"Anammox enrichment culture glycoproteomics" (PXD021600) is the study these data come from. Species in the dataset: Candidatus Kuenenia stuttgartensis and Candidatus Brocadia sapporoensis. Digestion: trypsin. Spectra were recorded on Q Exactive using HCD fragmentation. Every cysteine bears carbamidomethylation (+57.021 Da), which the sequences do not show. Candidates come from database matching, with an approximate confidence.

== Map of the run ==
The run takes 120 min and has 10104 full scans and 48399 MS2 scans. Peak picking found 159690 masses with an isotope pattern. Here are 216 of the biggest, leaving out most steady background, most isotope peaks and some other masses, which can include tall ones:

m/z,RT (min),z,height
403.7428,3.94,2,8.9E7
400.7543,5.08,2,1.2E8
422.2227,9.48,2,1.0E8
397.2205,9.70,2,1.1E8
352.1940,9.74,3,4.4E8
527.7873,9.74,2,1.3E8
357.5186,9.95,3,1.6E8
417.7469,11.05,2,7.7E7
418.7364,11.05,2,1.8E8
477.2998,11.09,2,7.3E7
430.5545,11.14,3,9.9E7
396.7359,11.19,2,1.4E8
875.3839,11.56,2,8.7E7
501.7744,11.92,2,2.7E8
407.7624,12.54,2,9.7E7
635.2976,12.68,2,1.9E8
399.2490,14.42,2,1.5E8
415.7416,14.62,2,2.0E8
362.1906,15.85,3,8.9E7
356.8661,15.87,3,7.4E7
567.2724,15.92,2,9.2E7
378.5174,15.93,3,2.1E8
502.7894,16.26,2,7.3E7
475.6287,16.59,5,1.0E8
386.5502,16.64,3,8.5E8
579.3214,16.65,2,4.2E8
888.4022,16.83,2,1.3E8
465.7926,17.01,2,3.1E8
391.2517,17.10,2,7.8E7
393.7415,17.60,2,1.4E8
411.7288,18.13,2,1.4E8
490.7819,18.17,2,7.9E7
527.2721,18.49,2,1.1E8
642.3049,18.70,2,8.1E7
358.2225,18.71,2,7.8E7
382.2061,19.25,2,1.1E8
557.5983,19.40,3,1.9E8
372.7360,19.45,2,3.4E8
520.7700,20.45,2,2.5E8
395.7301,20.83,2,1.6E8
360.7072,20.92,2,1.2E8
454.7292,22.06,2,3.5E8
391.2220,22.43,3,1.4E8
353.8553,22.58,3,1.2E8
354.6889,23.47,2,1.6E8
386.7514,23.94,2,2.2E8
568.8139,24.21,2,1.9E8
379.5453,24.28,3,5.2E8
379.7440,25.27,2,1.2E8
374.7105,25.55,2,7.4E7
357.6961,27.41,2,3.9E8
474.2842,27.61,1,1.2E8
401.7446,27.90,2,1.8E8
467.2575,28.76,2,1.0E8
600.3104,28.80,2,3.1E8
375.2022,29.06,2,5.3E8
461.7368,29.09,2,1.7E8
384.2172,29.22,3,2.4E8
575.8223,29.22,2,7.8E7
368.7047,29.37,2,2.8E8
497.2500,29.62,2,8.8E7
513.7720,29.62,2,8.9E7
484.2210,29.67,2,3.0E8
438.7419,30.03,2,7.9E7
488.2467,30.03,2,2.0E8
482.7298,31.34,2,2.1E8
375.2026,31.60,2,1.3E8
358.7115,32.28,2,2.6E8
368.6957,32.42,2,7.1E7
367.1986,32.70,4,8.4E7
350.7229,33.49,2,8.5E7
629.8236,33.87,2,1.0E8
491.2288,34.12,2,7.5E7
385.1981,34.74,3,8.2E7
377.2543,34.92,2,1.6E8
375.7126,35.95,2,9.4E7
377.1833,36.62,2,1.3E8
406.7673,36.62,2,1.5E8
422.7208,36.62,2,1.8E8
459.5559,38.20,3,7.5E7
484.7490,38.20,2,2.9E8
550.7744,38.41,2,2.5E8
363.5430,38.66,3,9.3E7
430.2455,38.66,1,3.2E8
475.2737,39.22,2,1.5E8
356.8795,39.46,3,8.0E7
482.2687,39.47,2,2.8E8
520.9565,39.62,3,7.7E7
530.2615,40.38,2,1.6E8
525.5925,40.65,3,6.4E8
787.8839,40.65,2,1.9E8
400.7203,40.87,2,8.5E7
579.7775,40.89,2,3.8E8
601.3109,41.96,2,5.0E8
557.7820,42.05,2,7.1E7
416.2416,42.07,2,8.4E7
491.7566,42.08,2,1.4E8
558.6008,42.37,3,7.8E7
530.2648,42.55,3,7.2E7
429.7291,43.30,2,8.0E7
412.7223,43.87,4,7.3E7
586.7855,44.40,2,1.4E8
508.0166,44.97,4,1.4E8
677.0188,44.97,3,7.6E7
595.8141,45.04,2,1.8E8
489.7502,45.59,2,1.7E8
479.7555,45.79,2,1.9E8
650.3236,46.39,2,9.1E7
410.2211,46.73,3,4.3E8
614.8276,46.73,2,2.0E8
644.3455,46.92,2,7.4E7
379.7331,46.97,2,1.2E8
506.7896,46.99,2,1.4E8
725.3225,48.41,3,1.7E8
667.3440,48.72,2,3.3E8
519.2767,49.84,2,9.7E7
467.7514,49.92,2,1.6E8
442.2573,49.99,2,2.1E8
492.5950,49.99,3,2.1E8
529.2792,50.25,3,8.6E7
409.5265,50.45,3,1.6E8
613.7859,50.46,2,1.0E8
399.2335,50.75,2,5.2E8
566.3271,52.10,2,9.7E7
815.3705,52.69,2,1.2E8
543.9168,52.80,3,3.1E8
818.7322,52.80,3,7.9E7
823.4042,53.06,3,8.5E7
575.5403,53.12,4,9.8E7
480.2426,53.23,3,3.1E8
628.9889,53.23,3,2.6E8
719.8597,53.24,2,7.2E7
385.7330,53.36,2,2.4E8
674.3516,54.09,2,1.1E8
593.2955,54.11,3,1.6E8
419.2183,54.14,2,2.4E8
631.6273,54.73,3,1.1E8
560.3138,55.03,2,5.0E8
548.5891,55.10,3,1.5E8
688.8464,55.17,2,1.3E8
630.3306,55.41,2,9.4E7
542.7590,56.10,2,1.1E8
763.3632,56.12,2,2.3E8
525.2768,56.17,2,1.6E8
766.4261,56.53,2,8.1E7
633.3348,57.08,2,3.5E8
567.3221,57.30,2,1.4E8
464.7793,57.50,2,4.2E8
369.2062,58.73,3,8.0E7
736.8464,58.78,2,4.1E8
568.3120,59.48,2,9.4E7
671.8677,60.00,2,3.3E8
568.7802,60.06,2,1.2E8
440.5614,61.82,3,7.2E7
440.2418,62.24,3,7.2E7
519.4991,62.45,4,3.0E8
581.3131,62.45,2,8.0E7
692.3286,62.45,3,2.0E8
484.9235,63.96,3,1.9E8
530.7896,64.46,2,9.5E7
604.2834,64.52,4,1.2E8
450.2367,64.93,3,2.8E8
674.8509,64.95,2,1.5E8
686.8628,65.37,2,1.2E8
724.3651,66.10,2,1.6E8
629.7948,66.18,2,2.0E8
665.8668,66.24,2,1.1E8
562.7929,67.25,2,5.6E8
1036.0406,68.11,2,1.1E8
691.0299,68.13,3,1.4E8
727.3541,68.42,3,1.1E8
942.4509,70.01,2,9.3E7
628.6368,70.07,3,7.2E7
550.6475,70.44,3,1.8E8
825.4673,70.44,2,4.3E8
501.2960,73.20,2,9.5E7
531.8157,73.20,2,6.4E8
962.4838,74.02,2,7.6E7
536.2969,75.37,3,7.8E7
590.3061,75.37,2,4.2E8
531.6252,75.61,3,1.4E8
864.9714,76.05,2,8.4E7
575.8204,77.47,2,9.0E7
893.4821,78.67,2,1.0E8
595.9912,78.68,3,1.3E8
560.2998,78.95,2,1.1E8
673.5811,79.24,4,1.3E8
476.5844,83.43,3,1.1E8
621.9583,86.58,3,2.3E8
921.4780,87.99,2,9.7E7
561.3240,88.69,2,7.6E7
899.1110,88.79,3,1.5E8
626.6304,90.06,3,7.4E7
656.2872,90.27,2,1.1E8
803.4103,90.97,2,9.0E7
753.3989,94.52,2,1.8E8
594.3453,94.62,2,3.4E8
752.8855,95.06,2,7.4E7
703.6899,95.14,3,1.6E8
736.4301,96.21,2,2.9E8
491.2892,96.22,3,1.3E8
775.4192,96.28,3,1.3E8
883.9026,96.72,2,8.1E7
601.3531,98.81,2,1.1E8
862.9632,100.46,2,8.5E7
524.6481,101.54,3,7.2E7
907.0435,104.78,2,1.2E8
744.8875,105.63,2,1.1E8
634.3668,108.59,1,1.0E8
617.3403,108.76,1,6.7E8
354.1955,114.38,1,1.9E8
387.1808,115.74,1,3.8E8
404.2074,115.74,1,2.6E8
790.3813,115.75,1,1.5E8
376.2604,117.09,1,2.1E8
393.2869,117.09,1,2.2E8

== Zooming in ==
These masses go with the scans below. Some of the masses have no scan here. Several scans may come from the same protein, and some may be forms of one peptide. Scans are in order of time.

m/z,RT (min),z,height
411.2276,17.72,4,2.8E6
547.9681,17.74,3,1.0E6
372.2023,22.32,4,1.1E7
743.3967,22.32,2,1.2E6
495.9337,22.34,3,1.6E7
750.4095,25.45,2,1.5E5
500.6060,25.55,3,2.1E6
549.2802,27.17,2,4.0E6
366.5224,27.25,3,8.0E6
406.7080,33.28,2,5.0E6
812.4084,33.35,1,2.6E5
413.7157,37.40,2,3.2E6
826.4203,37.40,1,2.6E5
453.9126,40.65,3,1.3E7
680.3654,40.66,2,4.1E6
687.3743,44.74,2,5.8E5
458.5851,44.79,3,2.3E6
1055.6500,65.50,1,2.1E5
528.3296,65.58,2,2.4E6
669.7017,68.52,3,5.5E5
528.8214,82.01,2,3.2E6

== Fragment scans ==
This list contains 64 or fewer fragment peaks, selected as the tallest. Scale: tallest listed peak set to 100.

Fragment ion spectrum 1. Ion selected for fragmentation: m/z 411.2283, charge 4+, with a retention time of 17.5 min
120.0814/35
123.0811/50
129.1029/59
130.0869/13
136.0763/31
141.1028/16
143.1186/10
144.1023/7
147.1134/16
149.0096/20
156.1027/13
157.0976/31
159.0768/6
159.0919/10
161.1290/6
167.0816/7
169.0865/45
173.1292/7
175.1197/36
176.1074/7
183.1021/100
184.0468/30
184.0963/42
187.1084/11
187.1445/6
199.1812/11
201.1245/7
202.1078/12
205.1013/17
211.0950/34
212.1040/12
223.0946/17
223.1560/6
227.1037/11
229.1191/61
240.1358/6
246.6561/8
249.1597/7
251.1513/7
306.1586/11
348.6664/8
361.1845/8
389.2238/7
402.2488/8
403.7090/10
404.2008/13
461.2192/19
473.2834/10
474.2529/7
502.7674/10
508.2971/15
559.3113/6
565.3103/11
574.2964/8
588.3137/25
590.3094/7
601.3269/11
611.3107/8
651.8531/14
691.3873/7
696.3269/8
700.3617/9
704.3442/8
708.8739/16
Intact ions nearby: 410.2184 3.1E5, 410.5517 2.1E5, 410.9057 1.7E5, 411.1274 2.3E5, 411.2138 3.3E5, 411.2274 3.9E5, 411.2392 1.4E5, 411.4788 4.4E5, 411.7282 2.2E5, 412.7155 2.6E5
Explained peaks: 175.12 (y1), 508.30 (y8++), 601.33 (y10++), 651.85 (y11++), 708.87 (y12++), 691.39 (y5-NH3), 402.25 (y6-H2O++), 700.36 (y12-NH3++), 136.08 (Y immonium)
Call: KPNTGEGHITYLRR [0.90]
Protein: Similar to small heat shock protein (hsp, Q1PVQ2, Kuenenia stuttgartiensis)

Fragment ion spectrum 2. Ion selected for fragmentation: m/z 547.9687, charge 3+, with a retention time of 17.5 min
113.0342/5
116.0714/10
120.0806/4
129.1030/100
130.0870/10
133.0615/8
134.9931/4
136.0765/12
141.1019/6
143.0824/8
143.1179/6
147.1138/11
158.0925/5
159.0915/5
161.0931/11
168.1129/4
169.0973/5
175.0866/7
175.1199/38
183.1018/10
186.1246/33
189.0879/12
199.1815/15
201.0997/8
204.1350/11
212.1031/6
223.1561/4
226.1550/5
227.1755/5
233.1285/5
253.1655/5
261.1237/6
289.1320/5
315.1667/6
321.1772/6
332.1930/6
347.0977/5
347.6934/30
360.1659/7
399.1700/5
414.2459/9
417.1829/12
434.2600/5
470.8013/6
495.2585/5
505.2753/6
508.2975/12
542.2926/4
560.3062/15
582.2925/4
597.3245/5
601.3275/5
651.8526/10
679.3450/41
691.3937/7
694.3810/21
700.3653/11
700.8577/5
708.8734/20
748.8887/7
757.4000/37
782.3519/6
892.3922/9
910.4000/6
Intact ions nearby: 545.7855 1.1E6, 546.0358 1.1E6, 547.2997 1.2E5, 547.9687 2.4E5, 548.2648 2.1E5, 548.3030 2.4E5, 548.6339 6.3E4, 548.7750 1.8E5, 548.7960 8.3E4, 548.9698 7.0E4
The same neutral mass as scan 1, in a different charge state and at about the same time. Shared peaks include scan 1's y1, y8++, y10++, y11++ and y12++.
Explained peaks: 175.12 (y1), 508.30 (y8++), 601.33 (y10++), 651.85 (y11++), 708.87 (y12++), 757.40 (y13++), 226.16 (b2), 158.09 (y1-NH3), 691.39 (y5-NH3), 700.37 (y12-NH3++), 748.89 (y13-NH3++), 542.29 (precursor-NH3+++), 136.08 (Y immonium)
Call: KPNTGEGHITYLRR [0.90]
Protein: Similar to small heat shock protein (hsp, Q1PVQ2, Kuenenia stuttgartiensis)

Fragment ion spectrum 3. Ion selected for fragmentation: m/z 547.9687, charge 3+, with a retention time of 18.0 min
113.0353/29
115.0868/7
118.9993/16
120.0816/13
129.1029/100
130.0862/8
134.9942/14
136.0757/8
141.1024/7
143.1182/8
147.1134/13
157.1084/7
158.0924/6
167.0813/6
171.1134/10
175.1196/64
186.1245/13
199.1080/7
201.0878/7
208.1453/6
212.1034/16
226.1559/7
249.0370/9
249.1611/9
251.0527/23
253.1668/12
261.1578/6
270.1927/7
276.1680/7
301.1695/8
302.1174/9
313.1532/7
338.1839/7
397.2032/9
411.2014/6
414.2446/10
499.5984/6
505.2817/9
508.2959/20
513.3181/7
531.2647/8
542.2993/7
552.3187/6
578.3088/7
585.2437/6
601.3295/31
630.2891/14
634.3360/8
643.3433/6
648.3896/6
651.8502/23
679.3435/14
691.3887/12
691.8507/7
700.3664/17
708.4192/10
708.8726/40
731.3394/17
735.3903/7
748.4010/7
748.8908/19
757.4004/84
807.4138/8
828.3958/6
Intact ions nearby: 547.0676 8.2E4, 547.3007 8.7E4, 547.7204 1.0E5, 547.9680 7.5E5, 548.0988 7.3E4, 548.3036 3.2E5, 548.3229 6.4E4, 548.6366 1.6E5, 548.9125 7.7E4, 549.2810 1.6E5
The same precursor as scan 2 and at about the same time. The peaks in common include scan 2's b2, y1, y8++, y10++, y11++, y12++ and y13++.
Explained peaks: 175.12 (y1), 708.42 (y5), 508.30 (y8++), 601.33 (y10++), 651.85 (y11++), 708.87 (y12++), 757.40 (y13++), 226.16 (b2), 411.20 (b8++), 157.11 (y1-H2O), 158.09 (y1-NH3), 691.39 (y5-NH3), 643.34 (y11-NH3++), 700.37 (y12-NH3++), 748.40 (y13-H2O++), 748.89 (y13-NH3++), 208.15 (b2-H2O), 212.10 (internal-PN), 270.19 (internal-LR), 313.15 (internal-PNT), 136.08 (Y immonium)
Call: KPNTGEGHITYLRR [0.99]
Protein: Similar to small heat shock protein (hsp, Q1PVQ2, Kuenenia stuttgartiensis)

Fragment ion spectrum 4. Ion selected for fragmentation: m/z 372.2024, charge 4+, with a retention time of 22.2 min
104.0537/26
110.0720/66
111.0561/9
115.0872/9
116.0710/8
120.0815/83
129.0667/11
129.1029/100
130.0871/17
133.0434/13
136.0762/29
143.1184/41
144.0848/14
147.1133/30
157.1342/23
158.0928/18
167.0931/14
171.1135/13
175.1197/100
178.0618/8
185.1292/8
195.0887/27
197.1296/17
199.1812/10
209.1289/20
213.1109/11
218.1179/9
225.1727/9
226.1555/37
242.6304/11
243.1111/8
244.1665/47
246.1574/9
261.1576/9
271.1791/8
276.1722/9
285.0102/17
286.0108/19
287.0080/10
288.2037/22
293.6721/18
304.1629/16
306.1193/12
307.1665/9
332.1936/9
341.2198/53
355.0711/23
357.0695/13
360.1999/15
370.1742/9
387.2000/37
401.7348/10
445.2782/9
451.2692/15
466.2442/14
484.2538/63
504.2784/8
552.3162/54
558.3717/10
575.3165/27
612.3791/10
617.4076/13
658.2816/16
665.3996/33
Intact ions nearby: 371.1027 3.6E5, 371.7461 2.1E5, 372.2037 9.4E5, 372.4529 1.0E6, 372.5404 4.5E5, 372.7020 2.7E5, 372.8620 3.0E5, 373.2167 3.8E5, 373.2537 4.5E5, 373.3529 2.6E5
Against scan 3, the neutral mass is about 156.10 Da lighter. Shared peaks include scan 3's b2 and y1. Moved by the same mass: scan 3's y5 to 552.32 (y4 here).
Explained peaks: 175.12 (y1), 288.20 (y2), 451.27 (y3), 552.32 (y4), 665.40 (y5), 401.73 (y6++), 226.16 (b2), 158.09 (y1-NH3), 271.18 (y2-NH3), 209.13 (b2-NH3), 370.17 (internal-PNTG), 110.07 (H immonium), 136.08 (Y immonium)
Call: KPNTGEGHITYLR [0.99]
Protein: Similar to small heat shock protein (hsp, Q1PVQ2, Kuenenia stuttgartiensis)

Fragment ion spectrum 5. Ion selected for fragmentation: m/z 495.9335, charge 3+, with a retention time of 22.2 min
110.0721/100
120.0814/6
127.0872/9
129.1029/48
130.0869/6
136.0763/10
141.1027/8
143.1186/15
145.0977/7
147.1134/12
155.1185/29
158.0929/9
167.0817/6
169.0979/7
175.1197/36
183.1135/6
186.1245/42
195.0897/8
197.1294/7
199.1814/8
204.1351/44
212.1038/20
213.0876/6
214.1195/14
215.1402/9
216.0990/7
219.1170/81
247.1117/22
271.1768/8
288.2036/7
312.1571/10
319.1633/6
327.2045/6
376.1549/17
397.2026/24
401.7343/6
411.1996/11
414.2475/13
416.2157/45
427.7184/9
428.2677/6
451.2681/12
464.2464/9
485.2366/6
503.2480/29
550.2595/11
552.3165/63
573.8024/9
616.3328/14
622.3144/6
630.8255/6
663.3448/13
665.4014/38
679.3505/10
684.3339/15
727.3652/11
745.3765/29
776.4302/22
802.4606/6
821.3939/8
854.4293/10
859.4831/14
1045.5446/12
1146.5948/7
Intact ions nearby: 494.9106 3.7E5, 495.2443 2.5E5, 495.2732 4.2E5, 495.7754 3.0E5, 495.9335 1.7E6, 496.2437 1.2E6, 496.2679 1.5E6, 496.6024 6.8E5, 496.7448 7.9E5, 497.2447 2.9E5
The same neutral mass as scan 4, in a different charge state and at about the same time. Shared peaks include that scan's y1, y2, y3, y4, y5 and y6++.
Explained peaks: 175.12 (y1), 288.20 (y2), 451.27 (y3), 552.32 (y4), 665.40 (y5), 802.46 (y6), 401.73 (y6++), 859.48 (y7), 1045.54 (y9), 1146.59 (y10), 573.80 (y10++), 630.83 (y11++), 679.35 (y12++), 684.33 (b7), 821.39 (b8), 411.20 (b8++), 158.09 (y1-NH3), 271.18 (y2-NH3), 622.31 (y11-NH3++), 110.07 (H immonium), 136.08 (Y immonium)
Call: KPNTGEGHITYLR [0.99]
Protein: Similar to small heat shock protein (hsp, Q1PVQ2, Kuenenia stuttgartiensis)
Another precursor seems to contribute: M[Oxidation]VEISPDGK/2 at m/z 496.24, with 147.11 (y1), 204.14 (y2), 247.11 (b2), 319.16 (y3), 376.15 (b3), 416.22 (y4), 503.25 (y5), 616.33 (y6), 745.38 (y7)

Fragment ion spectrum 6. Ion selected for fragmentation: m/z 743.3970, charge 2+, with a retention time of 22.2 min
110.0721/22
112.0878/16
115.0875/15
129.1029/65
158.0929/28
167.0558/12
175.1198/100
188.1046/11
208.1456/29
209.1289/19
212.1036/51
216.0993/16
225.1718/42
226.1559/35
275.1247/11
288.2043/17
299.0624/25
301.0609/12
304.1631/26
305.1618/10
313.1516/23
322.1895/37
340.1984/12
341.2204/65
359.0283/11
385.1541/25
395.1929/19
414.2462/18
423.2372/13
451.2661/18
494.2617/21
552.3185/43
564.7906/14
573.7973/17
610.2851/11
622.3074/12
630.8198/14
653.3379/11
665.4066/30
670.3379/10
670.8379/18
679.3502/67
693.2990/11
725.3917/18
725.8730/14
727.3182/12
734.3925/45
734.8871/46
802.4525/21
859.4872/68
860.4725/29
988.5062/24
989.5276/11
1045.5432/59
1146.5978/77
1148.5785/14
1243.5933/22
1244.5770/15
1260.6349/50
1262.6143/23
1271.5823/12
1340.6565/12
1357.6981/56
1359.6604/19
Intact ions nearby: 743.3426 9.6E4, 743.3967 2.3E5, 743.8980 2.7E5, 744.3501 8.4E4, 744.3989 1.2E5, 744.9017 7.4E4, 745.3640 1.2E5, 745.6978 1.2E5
The same neutral mass as scan 5, at another charge and at about the same time. The peaks in common include that scan's y5, y6, y7, y9, y10, y10++, y11++ and y12++.
Explained peaks: 175.12 (y1), 288.20 (y2), 451.27 (y3), 552.32 (y4), 665.41 (y5), 802.45 (y6), 859.49 (y7), 988.51 (y8), 1045.54 (y9), 1146.60 (y10), 573.80 (y10++), 1260.63 (y11), 630.82 (y11++), 1357.70 (y12), 679.35 (y12++), 226.16 (b2), 340.20 (b3), 158.09 (y1-NH3), 564.79 (y10-H2O++), 1243.59 (y11-NH3), 622.31 (y11-NH3++), 1340.66 (y12-NH3), 670.34 (y12-H2O++), 670.84 (y12-NH3++), 208.15 (b2-H2O), 209.13 (b2-NH3), 322.19 (b3-H2O), 423.24 (b4-H2O), 610.29 (b6-NH3), 734.39 (precursor-H2O++), 734.89 (precursor-NH3++), 188.10 (internal-NT-CO), 212.10 (internal-PN), 216.10 (internal-NT), 313.15 (internal-PNT), 110.07 (H immonium), 112.09 (R-NH3 immonium)
Call: KPNTGEGHITYLR [0.99]
Protein: Similar to small heat shock protein (hsp, Q1PVQ2, Kuenenia stuttgartiensis)

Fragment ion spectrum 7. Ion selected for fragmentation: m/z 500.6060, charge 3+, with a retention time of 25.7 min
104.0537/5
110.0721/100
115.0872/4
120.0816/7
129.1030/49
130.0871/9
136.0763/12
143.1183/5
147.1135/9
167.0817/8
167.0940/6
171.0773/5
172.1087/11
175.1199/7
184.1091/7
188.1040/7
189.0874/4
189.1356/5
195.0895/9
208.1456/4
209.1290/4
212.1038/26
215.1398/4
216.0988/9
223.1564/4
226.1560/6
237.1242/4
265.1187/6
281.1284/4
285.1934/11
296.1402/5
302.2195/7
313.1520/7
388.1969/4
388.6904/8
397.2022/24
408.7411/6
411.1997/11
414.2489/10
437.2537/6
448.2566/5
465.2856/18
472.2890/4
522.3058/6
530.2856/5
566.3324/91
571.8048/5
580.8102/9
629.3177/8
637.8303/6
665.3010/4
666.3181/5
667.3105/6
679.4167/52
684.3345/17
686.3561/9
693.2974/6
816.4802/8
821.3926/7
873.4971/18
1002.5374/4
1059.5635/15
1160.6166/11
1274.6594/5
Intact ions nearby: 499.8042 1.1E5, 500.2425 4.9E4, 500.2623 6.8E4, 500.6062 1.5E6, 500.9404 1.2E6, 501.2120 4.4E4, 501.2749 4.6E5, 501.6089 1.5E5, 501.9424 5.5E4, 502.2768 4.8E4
Compared with scan 4, this peptide measures about 14.02 Da heavier. Recurring here: that scan's b2. Moved by the same mass: scan 4's y1 to 189.14, y2 to 302.22, y3 to 465.29, y4 to 566.33, y5 to 679.42.
Explained peaks: 189.14 (y1), 302.22 (y2), 465.29 (y3), 566.33 (y4), 679.42 (y5), 816.48 (y6), 408.74 (y6++), 873.50 (y7), 437.25 (y7++), 1002.54 (y8), 1059.56 (y9), 530.29 (y9++), 1160.62 (y10), 580.81 (y10++), 1274.66 (y11), 637.83 (y11++), 686.36 (y12++), 226.16 (b2), 684.33 (b7), 821.39 (b8), 411.20 (b8++), 172.11 (y1-NH3), 285.19 (y2-NH3), 448.26 (y3-NH3), 571.80 (y10-H2O++), 629.32 (y11-NH3++), 208.15 (b2-H2O), 209.13 (b2-NH3), 666.32 (b7-H2O), 667.31 (b7-NH3), 167.09 (internal-GH-CO), 184.11 (internal-PN-CO), 188.10 (internal-NT-CO), 195.09 (internal-GH), 212.10 (internal-PN), 215.14 (internal-IT), 216.10 (internal-NT), 237.12 (internal-TY-CO), 265.12 (internal-TY), 313.15 (internal-PNT), 110.07 (H immonium), 136.08 (Y immonium)
Call: KPNTGEGHITYLR[Methyl] [0.90]
Protein: Similar to small heat shock protein (hsp, Q1PVQ2, Kuenenia stuttgartiensis)

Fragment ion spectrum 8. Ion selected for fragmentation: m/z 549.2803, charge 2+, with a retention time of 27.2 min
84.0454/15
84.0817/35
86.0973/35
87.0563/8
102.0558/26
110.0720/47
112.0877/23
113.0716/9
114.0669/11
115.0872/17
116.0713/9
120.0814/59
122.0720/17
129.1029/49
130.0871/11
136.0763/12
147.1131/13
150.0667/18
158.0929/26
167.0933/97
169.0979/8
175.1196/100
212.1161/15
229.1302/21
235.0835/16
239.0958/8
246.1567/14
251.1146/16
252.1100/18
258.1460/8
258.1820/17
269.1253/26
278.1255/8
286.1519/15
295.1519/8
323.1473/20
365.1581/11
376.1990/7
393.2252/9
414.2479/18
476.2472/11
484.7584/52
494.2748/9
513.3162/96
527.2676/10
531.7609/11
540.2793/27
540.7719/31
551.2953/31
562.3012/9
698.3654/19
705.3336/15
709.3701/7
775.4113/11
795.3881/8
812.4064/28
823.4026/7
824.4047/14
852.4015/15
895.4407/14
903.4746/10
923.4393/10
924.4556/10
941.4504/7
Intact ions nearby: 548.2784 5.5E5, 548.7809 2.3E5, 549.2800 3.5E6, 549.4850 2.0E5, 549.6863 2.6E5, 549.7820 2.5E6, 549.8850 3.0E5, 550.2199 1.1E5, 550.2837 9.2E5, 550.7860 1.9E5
Explained peaks: 175.12 (y1), 246.16 (y2), 393.23 (y3), 494.27 (y4), 551.30 (y5), 698.37 (y6), 812.41 (y7), 484.76 (y8++), 286.15 (b2), 705.33 (b6), 852.40 (b7), 923.44 (b8), 158.09 (y1-NH3), 229.13 (y2-NH3), 376.20 (y3-NH3), 795.39 (y7-NH3), 476.25 (y8-NH3++), 269.13 (b2-NH3), 102.06 (a1), 824.40 (a7), 895.44 (a8), 540.28 (precursor-H2O++), 540.77 (precursor-NH3++), 84.05 (E-H2O immonium), 87.06 (N immonium), 112.09 (R-NH3 immonium), 120.08 (F immonium)
Call: ERNFGTFAR [0.99]
Protein: Similar to small heat shock protein (hsp, Q1PVQ2, Kuenenia stuttgartiensis)

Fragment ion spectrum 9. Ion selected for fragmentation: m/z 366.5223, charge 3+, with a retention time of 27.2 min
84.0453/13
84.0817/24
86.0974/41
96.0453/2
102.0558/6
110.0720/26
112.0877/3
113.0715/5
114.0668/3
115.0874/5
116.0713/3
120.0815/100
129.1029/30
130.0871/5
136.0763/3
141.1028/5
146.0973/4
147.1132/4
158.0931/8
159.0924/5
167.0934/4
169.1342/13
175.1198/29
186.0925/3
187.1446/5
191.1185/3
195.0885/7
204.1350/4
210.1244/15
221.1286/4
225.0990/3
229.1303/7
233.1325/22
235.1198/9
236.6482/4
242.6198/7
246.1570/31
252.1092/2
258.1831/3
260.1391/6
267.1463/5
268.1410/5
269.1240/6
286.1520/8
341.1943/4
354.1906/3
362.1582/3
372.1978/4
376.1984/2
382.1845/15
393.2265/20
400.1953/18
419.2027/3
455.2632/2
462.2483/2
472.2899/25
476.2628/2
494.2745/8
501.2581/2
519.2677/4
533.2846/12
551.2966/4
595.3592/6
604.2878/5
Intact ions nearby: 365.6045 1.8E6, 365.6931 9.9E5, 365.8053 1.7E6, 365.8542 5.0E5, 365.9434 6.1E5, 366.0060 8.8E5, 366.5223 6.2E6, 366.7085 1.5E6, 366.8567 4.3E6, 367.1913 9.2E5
Same neutral mass as scan 8, in a different charge state and at about the same time. Recurring here: scan 8's b2, y1, y2, y3, y4 and y5.
Explained peaks: 175.12 (y1), 246.16 (y2), 393.23 (y3), 494.27 (y4), 551.30 (y5), 286.15 (b2), 400.20 (b3), 604.29 (b5), 158.09 (y1-NH3), 229.13 (y2-NH3), 376.20 (y3-NH3), 476.26 (y4-H2O), 533.28 (y5-H2O), 267.15 (y5-H2O++), 268.14 (b2-H2O), 269.12 (b2-NH3), 382.18 (b3-H2O), 102.06 (a1), 372.20 (a3), 84.05 (E-H2O immonium), 112.09 (R-NH3 immonium), 120.08 (F immonium)
Call: ERNFGTFAR [0.99]
Protein: Similar to small heat shock protein (hsp, Q1PVQ2, Kuenenia stuttgartiensis)

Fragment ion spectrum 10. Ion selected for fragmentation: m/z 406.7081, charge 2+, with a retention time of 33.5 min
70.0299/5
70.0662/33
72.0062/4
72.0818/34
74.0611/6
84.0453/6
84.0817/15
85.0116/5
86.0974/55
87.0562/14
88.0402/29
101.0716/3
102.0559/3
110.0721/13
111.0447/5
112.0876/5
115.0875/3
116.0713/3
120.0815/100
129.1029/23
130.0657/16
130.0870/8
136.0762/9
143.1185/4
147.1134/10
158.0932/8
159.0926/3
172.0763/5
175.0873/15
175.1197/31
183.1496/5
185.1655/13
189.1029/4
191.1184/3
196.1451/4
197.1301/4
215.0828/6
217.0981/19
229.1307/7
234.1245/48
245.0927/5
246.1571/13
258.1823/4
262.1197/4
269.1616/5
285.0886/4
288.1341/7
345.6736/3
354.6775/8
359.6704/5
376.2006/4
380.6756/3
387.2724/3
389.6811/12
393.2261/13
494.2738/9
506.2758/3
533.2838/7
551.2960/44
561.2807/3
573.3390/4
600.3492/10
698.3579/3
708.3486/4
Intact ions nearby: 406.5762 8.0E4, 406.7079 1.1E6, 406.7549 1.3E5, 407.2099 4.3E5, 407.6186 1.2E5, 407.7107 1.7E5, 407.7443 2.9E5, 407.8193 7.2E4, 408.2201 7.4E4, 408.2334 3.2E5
Against scan 9, the neutral mass is about 285.14 Da lighter. The peaks in common include scan 9's y1, y2, y3, y4 and y5.
Explained peaks: 175.12 (y1), 246.16 (y2), 393.23 (y3), 494.27 (y4), 551.30 (y5), 698.36 (y6), 262.12 (b2), 158.09 (y1-NH3), 229.13 (y2-NH3), 376.20 (y3-NH3), 533.28 (y5-H2O), 245.09 (b2-NH3), 87.06 (a1), 234.12 (a2), 74.06 (T immonium), 112.09 (R-NH3 immonium), 120.08 (F immonium)
Call: NFGTFAR [0.99]
Protein: Similar to small heat shock protein (hsp, Q1PVQ2, Kuenenia stuttgartiensis)

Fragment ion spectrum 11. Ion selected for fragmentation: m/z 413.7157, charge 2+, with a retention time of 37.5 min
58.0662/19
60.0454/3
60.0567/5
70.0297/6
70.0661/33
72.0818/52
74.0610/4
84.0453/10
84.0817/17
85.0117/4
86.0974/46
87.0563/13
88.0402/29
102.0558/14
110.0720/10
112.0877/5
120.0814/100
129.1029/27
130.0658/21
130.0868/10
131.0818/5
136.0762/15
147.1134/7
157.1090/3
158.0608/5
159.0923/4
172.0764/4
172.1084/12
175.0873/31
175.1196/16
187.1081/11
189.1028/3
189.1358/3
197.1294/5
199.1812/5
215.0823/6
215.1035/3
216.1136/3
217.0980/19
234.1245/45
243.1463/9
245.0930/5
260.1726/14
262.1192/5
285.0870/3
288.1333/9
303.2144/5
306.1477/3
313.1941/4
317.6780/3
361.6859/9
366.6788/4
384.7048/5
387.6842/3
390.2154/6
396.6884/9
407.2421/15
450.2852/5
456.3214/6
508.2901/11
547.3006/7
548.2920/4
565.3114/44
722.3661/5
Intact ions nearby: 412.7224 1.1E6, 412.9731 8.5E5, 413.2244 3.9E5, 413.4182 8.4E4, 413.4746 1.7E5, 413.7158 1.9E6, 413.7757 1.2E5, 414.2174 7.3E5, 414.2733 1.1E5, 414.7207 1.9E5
Against scan 10, this peptide measures about 14.02 Da heavier. The peaks in common include that scan's b2. Moved by the same mass: scan 10's y1 to 189.14, y2 to 260.17, y3 to 407.24, y4 to 508.29, y5 to 565.31.
Explained peaks: 189.14 (y1), 260.17 (y2), 407.24 (y3), 508.29 (y4), 565.31 (y5), 262.12 (b2), 172.11 (y1-NH3), 243.15 (y2-NH3), 390.22 (y3-NH3), 547.30 (y5-H2O), 245.09 (b2-NH3), 87.06 (a1), 234.12 (a2), 288.13 (internal-FGT-H2O), 306.15 (internal-FGT), 74.06 (T immonium), 120.08 (F immonium)
Call: NFGTFAR[Methyl] [0.85]
Protein: Similar to small heat shock protein (hsp, Q1PVQ2, Kuenenia stuttgartiensis)

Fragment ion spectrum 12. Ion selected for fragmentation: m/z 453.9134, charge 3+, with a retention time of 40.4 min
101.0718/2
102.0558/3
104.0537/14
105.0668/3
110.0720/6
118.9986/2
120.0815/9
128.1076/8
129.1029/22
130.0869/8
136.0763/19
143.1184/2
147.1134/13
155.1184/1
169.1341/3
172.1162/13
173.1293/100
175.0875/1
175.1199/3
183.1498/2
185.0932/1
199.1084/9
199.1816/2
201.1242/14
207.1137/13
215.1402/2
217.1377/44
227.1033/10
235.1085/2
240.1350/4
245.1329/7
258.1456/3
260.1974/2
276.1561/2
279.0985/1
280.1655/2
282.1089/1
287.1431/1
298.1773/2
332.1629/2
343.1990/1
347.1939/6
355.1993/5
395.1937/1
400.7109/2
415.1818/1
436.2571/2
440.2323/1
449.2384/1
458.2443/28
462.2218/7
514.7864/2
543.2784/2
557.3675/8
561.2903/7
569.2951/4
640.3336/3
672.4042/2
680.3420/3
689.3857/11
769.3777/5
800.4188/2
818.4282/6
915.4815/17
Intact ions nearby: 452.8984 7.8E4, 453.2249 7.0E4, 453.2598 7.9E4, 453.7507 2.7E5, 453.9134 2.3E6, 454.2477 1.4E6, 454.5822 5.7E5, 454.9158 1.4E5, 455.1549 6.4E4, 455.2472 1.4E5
Explained peaks: 147.11 (y1), 276.16 (y2), 347.19 (y3), 462.22 (y4), 561.29 (y5), 689.39 (y6), 818.43 (y7), 915.48 (y8), 458.24 (y8++), 514.79 (y9++), 201.12 (b2), 332.16 (b3), 129.10 (y1-H2O), 130.09 (y1-NH3), 258.15 (y2-H2O), 543.28 (y5-H2O), 800.42 (y7-H2O), 400.71 (y7-H2O++), 449.24 (y8-H2O++), 173.13 (a2), 199.11 (internal-PE-CO), 217.14 (internal-IM-CO), 227.10 (internal-PE), 245.13 (internal-IM), 343.20 (internal-KVD), 355.20 (internal-PEK), 415.18 (internal-VDAE), 569.30 (internal-PEKVD), 640.33 (internal-PEKVDA), 102.06 (E immonium), 104.05 (M immonium)
Call: SIMLPEKVDAEK [0.99]
Protein: Similar to small heat shock protein (hsp, Q1PVQ2, Kuenenia stuttgartiensis)

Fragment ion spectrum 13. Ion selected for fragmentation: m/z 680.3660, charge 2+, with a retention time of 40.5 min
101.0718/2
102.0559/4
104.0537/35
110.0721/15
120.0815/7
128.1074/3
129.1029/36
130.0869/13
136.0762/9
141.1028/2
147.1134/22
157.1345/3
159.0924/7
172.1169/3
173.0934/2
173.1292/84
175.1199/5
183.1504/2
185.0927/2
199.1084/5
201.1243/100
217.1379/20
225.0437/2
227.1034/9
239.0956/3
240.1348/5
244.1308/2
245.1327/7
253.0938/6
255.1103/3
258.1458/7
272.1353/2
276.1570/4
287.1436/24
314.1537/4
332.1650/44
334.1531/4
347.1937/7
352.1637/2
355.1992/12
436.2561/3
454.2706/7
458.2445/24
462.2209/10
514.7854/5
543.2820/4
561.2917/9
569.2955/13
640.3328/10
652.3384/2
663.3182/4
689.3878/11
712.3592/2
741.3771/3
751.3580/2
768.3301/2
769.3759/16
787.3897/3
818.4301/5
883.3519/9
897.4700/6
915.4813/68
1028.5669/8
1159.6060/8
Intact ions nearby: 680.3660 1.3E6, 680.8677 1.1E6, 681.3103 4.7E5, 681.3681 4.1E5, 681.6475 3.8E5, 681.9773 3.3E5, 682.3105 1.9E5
The same neutral mass as scan 12, at another charge and at about the same time. Recurring here: scan 12's y3, y4, y5, y6, y7, y8, y8++ and y9++.
Explained peaks: 147.11 (y1), 276.16 (y2), 347.19 (y3), 462.22 (y4), 561.29 (y5), 689.39 (y6), 818.43 (y7), 915.48 (y8), 458.24 (y8++), 1028.57 (y9), 514.79 (y9++), 1159.61 (y10), 201.12 (b2), 332.17 (b3), 129.10 (y1-H2O), 130.09 (y1-NH3), 258.15 (y2-H2O), 543.28 (y5-H2O), 897.47 (y8-H2O), 314.15 (b3-H2O), 173.13 (a2), 199.11 (internal-PE-CO), 217.14 (internal-IM-CO), 227.10 (internal-PE), 245.13 (internal-IM), 355.20 (internal-PEK), 454.27 (internal-PEKV), 569.30 (internal-PEKVD), 640.33 (internal-PEKVDA), 102.06 (E immonium), 104.05 (M immonium)
Call: SIMLPEKVDAEK [0.99]
Protein: Similar to small heat shock protein (hsp, Q1PVQ2, Kuenenia stuttgartiensis)

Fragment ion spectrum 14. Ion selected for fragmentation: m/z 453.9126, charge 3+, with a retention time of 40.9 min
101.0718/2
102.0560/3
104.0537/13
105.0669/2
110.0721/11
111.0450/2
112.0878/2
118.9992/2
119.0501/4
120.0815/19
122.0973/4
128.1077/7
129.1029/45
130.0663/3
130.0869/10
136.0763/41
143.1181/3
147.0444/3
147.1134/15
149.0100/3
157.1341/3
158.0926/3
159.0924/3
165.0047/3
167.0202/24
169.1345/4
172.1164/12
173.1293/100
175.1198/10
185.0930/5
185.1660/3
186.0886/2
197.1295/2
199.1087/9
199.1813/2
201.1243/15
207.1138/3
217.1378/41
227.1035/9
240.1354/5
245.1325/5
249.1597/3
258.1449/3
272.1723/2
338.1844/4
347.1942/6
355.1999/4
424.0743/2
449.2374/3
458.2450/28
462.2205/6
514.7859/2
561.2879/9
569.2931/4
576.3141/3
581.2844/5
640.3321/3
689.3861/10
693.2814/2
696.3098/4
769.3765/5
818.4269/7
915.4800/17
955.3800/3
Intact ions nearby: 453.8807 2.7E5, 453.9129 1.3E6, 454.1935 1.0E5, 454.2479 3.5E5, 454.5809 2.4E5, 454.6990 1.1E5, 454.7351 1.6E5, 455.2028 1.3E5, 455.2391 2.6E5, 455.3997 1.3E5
The same neutral mass as scan 13, at another charge and at about the same time. The peaks in common include scan 13's y3, y4, y5, y6, y7, y8, y8++ and y9++.
Explained peaks: 147.11 (y1), 347.19 (y3), 462.22 (y4), 561.29 (y5), 689.39 (y6), 818.43 (y7), 915.48 (y8), 458.25 (y8++), 514.79 (y9++), 201.12 (b2), 129.10 (y1-H2O), 130.09 (y1-NH3), 258.14 (y2-H2O), 130.07 (y2-NH3++), 449.24 (y8-H2O++), 173.13 (a2), 199.11 (internal-PE-CO), 217.14 (internal-IM-CO), 227.10 (internal-PE), 245.13 (internal-IM), 355.20 (internal-PEK), 569.29 (internal-PEKVD), 640.33 (internal-PEKVDA), 102.06 (E immonium), 104.05 (M immonium)
Call: SIMLPEKVDAEK [0.99]
Protein: Similar to small heat shock protein (hsp, Q1PVQ2, Kuenenia stuttgartiensis)

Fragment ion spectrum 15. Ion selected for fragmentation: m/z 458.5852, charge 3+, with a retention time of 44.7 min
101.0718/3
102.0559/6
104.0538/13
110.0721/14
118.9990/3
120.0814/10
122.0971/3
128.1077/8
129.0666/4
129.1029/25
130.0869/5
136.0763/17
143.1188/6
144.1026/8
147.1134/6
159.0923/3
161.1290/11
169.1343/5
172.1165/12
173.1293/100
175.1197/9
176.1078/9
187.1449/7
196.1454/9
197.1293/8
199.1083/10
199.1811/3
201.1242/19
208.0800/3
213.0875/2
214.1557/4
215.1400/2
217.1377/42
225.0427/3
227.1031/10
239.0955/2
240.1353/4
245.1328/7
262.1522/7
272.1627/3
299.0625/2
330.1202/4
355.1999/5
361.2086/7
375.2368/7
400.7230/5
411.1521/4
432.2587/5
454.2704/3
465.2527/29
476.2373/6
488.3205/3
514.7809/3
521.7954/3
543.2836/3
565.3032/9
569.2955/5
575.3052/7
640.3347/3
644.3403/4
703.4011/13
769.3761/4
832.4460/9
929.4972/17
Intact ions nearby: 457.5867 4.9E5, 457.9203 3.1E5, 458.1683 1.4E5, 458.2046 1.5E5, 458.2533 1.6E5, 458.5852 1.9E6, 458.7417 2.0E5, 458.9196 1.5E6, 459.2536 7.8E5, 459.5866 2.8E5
Compared with scan 12, this peptide measures about 14.02 Da heavier. The peaks in common include that scan's b2 and y1. Moved by the same mass: scan 12's y3 to 361.21, y4 to 476.24, y5 to 575.31, y6 to 703.40, y7 to 832.45.
Explained peaks: 147.11 (y1), 361.21 (y3), 476.24 (y4), 575.31 (y5), 703.40 (y6), 832.45 (y7), 929.50 (y8), 465.25 (y8++), 521.80 (y9++), 201.12 (b2), 129.10 (y1-H2O), 130.09 (y1-NH3), 272.16 (y2-H2O), 173.13 (a2), 199.11 (internal-PE-CO), 217.14 (internal-IM-CO), 227.10 (internal-PE), 245.13 (internal-IM), 355.20 (internal-PEK), 454.27 (internal-PEKV), 569.30 (internal-PEKVD), 640.33 (internal-PEKVDA), 102.06 (E immonium), 104.05 (M immonium)
Call: SIMLPEKVDAE[Methyl]K [0.85]
Protein: Similar to small heat shock protein (hsp, Q1PVQ2, Kuenenia stuttgartiensis)

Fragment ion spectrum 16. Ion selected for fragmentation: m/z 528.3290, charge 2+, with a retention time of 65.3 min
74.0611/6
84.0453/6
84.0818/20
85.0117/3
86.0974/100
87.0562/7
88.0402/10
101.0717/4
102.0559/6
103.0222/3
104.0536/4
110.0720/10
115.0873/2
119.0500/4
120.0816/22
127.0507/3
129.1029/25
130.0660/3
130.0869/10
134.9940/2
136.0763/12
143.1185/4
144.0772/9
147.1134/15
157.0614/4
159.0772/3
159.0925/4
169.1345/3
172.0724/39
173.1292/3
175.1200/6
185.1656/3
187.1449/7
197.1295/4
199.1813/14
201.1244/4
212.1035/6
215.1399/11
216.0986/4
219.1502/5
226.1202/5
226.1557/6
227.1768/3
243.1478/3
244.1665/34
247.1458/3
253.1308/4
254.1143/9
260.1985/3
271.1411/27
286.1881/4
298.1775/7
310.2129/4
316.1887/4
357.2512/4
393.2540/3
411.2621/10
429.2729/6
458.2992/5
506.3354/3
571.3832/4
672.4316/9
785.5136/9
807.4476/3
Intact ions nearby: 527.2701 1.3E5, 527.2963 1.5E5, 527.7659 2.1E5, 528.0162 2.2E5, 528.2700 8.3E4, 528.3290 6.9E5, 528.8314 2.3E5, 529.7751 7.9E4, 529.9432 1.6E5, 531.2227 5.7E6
Explained peaks: 147.11 (y1), 244.17 (y2), 357.25 (y3), 458.30 (y4), 571.38 (y5), 672.43 (y6), 785.51 (y7), 172.07 (b2), 271.14 (b3), 129.10 (y1-H2O), 130.09 (y1-NH3), 226.16 (y2-H2O), 253.13 (b3-H2O), 254.11 (b3-NH3), 87.06 (a1), 144.08 (a2), 243.15 (a3), 187.14 (internal-LT-CO), 197.13 (internal-LT-H2O), 215.14 (internal-LT), 298.18 (internal-TIT-H2O), 316.19 (internal-TIT), 429.27 (internal-LTIT), 74.06 (T immonium), 84.08 (K-NH3 immonium), 86.10 (L/I immonium)
Call: NGVLTITLPK [0.99]
Protein: Similar to small heat shock protein (hsp, Q1PVQ2, Kuenenia stuttgartiensis)

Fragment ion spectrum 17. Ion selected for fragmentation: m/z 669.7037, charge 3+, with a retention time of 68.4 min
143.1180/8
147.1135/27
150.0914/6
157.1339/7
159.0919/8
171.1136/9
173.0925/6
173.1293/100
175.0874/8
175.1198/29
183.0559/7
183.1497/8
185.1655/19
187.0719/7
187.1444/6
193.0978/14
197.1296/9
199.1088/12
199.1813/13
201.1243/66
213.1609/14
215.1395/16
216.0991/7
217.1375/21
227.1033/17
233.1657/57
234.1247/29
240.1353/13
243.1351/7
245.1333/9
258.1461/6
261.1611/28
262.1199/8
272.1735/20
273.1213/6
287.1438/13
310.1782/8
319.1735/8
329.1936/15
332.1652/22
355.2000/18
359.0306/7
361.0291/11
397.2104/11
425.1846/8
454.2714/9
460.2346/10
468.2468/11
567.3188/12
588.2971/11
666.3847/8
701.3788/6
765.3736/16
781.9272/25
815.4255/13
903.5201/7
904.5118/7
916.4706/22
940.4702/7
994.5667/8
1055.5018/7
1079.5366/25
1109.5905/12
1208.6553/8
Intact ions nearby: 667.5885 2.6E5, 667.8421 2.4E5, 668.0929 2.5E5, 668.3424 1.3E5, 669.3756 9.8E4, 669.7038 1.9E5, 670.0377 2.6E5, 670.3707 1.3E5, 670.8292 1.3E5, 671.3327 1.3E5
Relative to scan 12, this peptide measures about 647.37 Da heavier. The peaks in common include scan 12's b2, b3 and y1. Moved by the same mass, divided by the ion's charge: that scan's y3 to 994.57 (y9 here), y4 to 1109.59 (y10 here), y5 to 1208.66 (y11 here), y8++ to 781.93 (y14++ here).
Explained peaks: 147.11 (y1), 310.18 (y2), 397.21 (y3), 199.11 (y3++), 468.25 (y4), 567.32 (y5), 666.38 (y6), 994.57 (y9), 1109.59 (y10), 1208.66 (y11), 781.93 (y14++), 201.12 (b2), 332.17 (b3), 173.13 (a2), 240.14 (internal-VAS-H2O), 258.15 (internal-VAS), 355.20 (internal-PEK), 454.27 (internal-PEKV)
Call: SIMLPEKVDAEKVVASYK [0.99]
Protein: Similar to small heat shock protein (hsp, Q1PVQ2, Kuenenia stuttgartiensis)

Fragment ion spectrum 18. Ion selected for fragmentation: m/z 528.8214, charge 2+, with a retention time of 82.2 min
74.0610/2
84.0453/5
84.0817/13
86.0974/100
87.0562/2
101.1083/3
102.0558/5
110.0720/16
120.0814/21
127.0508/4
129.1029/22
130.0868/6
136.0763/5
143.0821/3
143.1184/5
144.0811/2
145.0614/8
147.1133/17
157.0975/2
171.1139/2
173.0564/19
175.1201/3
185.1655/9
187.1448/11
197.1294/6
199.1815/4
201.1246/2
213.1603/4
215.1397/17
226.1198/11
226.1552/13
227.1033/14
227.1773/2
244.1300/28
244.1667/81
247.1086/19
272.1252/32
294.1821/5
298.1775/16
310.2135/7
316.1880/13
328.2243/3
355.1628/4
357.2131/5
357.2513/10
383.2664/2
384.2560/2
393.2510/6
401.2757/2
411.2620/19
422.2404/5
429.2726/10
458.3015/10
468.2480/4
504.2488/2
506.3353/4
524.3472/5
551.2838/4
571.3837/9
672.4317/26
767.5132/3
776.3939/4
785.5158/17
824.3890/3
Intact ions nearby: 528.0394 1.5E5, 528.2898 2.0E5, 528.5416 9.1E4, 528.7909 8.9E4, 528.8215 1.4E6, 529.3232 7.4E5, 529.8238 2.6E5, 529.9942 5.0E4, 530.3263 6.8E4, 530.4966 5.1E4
Against scan 16, the neutral mass is about 0.98 Da heavier. Shared peaks include that scan's y1, y2, y3, y4, y5, y6 and y7. Shifted by that mass: that scan's b2 to 173.06, b3 to 272.13.
Explained peaks: 147.11 (y1), 244.17 (y2), 357.25 (y3), 458.30 (y4), 571.38 (y5), 672.43 (y6), 785.52 (y7), 173.06 (b2), 272.13 (b3), 129.10 (y1-H2O), 130.09 (y1-NH3), 226.16 (y2-H2O), 767.51 (y7-H2O), 384.26 (y7-H2O++), 468.25 (b5-H2O), 145.06 (a2), 244.13 (a3), 157.10 (internal-GV), 185.17 (internal-VL-CO), 187.14 (internal-LT-CO), 197.13 (internal-LT-H2O), 213.16 (internal-VL), 215.14 (internal-LT), 298.18 (internal-TIT-H2O), 310.21 (internal-LTI-H2O), 316.19 (internal-TIT), 328.22 (internal-LTI), 429.27 (internal-LTIT), 74.06 (T immonium), 84.08 (K-NH3 immonium), 86.10 (L/I immonium), 101.11 (K immonium)
Call: N[Deamidated]GVLTITLPK [0.98]
Protein: Similar to small heat shock protein (hsp, Q1PVQ2, Kuenenia stuttgartiensis)

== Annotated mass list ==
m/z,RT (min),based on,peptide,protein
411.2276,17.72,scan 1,KPNTGEGHITYLRR,hsp
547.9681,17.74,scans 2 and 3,KPNTGEGHITYLRR,hsp
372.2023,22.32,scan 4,KPNTGEGHITYLR,hsp
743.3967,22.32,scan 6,KPNTGEGHITYLR,hsp
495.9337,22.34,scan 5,KPNTGEGHITYLR,hsp
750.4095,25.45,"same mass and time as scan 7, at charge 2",KPNTGEGHITYLR[Methyl],hsp
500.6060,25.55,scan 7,KPNTGEGHITYLR[Methyl],hsp
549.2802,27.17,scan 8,ERNFGTFAR,hsp
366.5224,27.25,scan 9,ERNFGTFAR,hsp
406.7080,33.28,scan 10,NFGTFAR,hsp
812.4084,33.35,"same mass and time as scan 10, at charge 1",NFGTFAR,hsp
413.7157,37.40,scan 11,NFGTFAR[Methyl],hsp
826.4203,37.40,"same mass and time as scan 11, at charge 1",NFGTFAR[Methyl],hsp
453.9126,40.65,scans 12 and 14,SIMLPEKVDAEK,hsp
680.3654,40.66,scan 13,SIMLPEKVDAEK,hsp
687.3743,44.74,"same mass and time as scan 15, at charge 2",SIMLPEKVDAE[Methyl]K,hsp
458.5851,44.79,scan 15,SIMLPEKVDAE[Methyl]K,hsp
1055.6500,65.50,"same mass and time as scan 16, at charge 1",NGVLTITLPK,hsp
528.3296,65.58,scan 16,NGVLTITLPK,hsp
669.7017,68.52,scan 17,SIMLPEKVDAEKVVASYK,hsp
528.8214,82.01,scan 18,N[Deamidated]GVLTITLPK,hsp

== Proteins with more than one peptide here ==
- Scans 1, 2, 3, 4, 5, 6, 7, 8, 9, 10, 11, 12, 13, 14, 15, 16, 17 and 18: 7 peptides of Similar to small heat shock protein (hsp, Q1PVQ2, Kuenenia stuttgartiensis). These scans cover residues 85-135 of its 149 residues.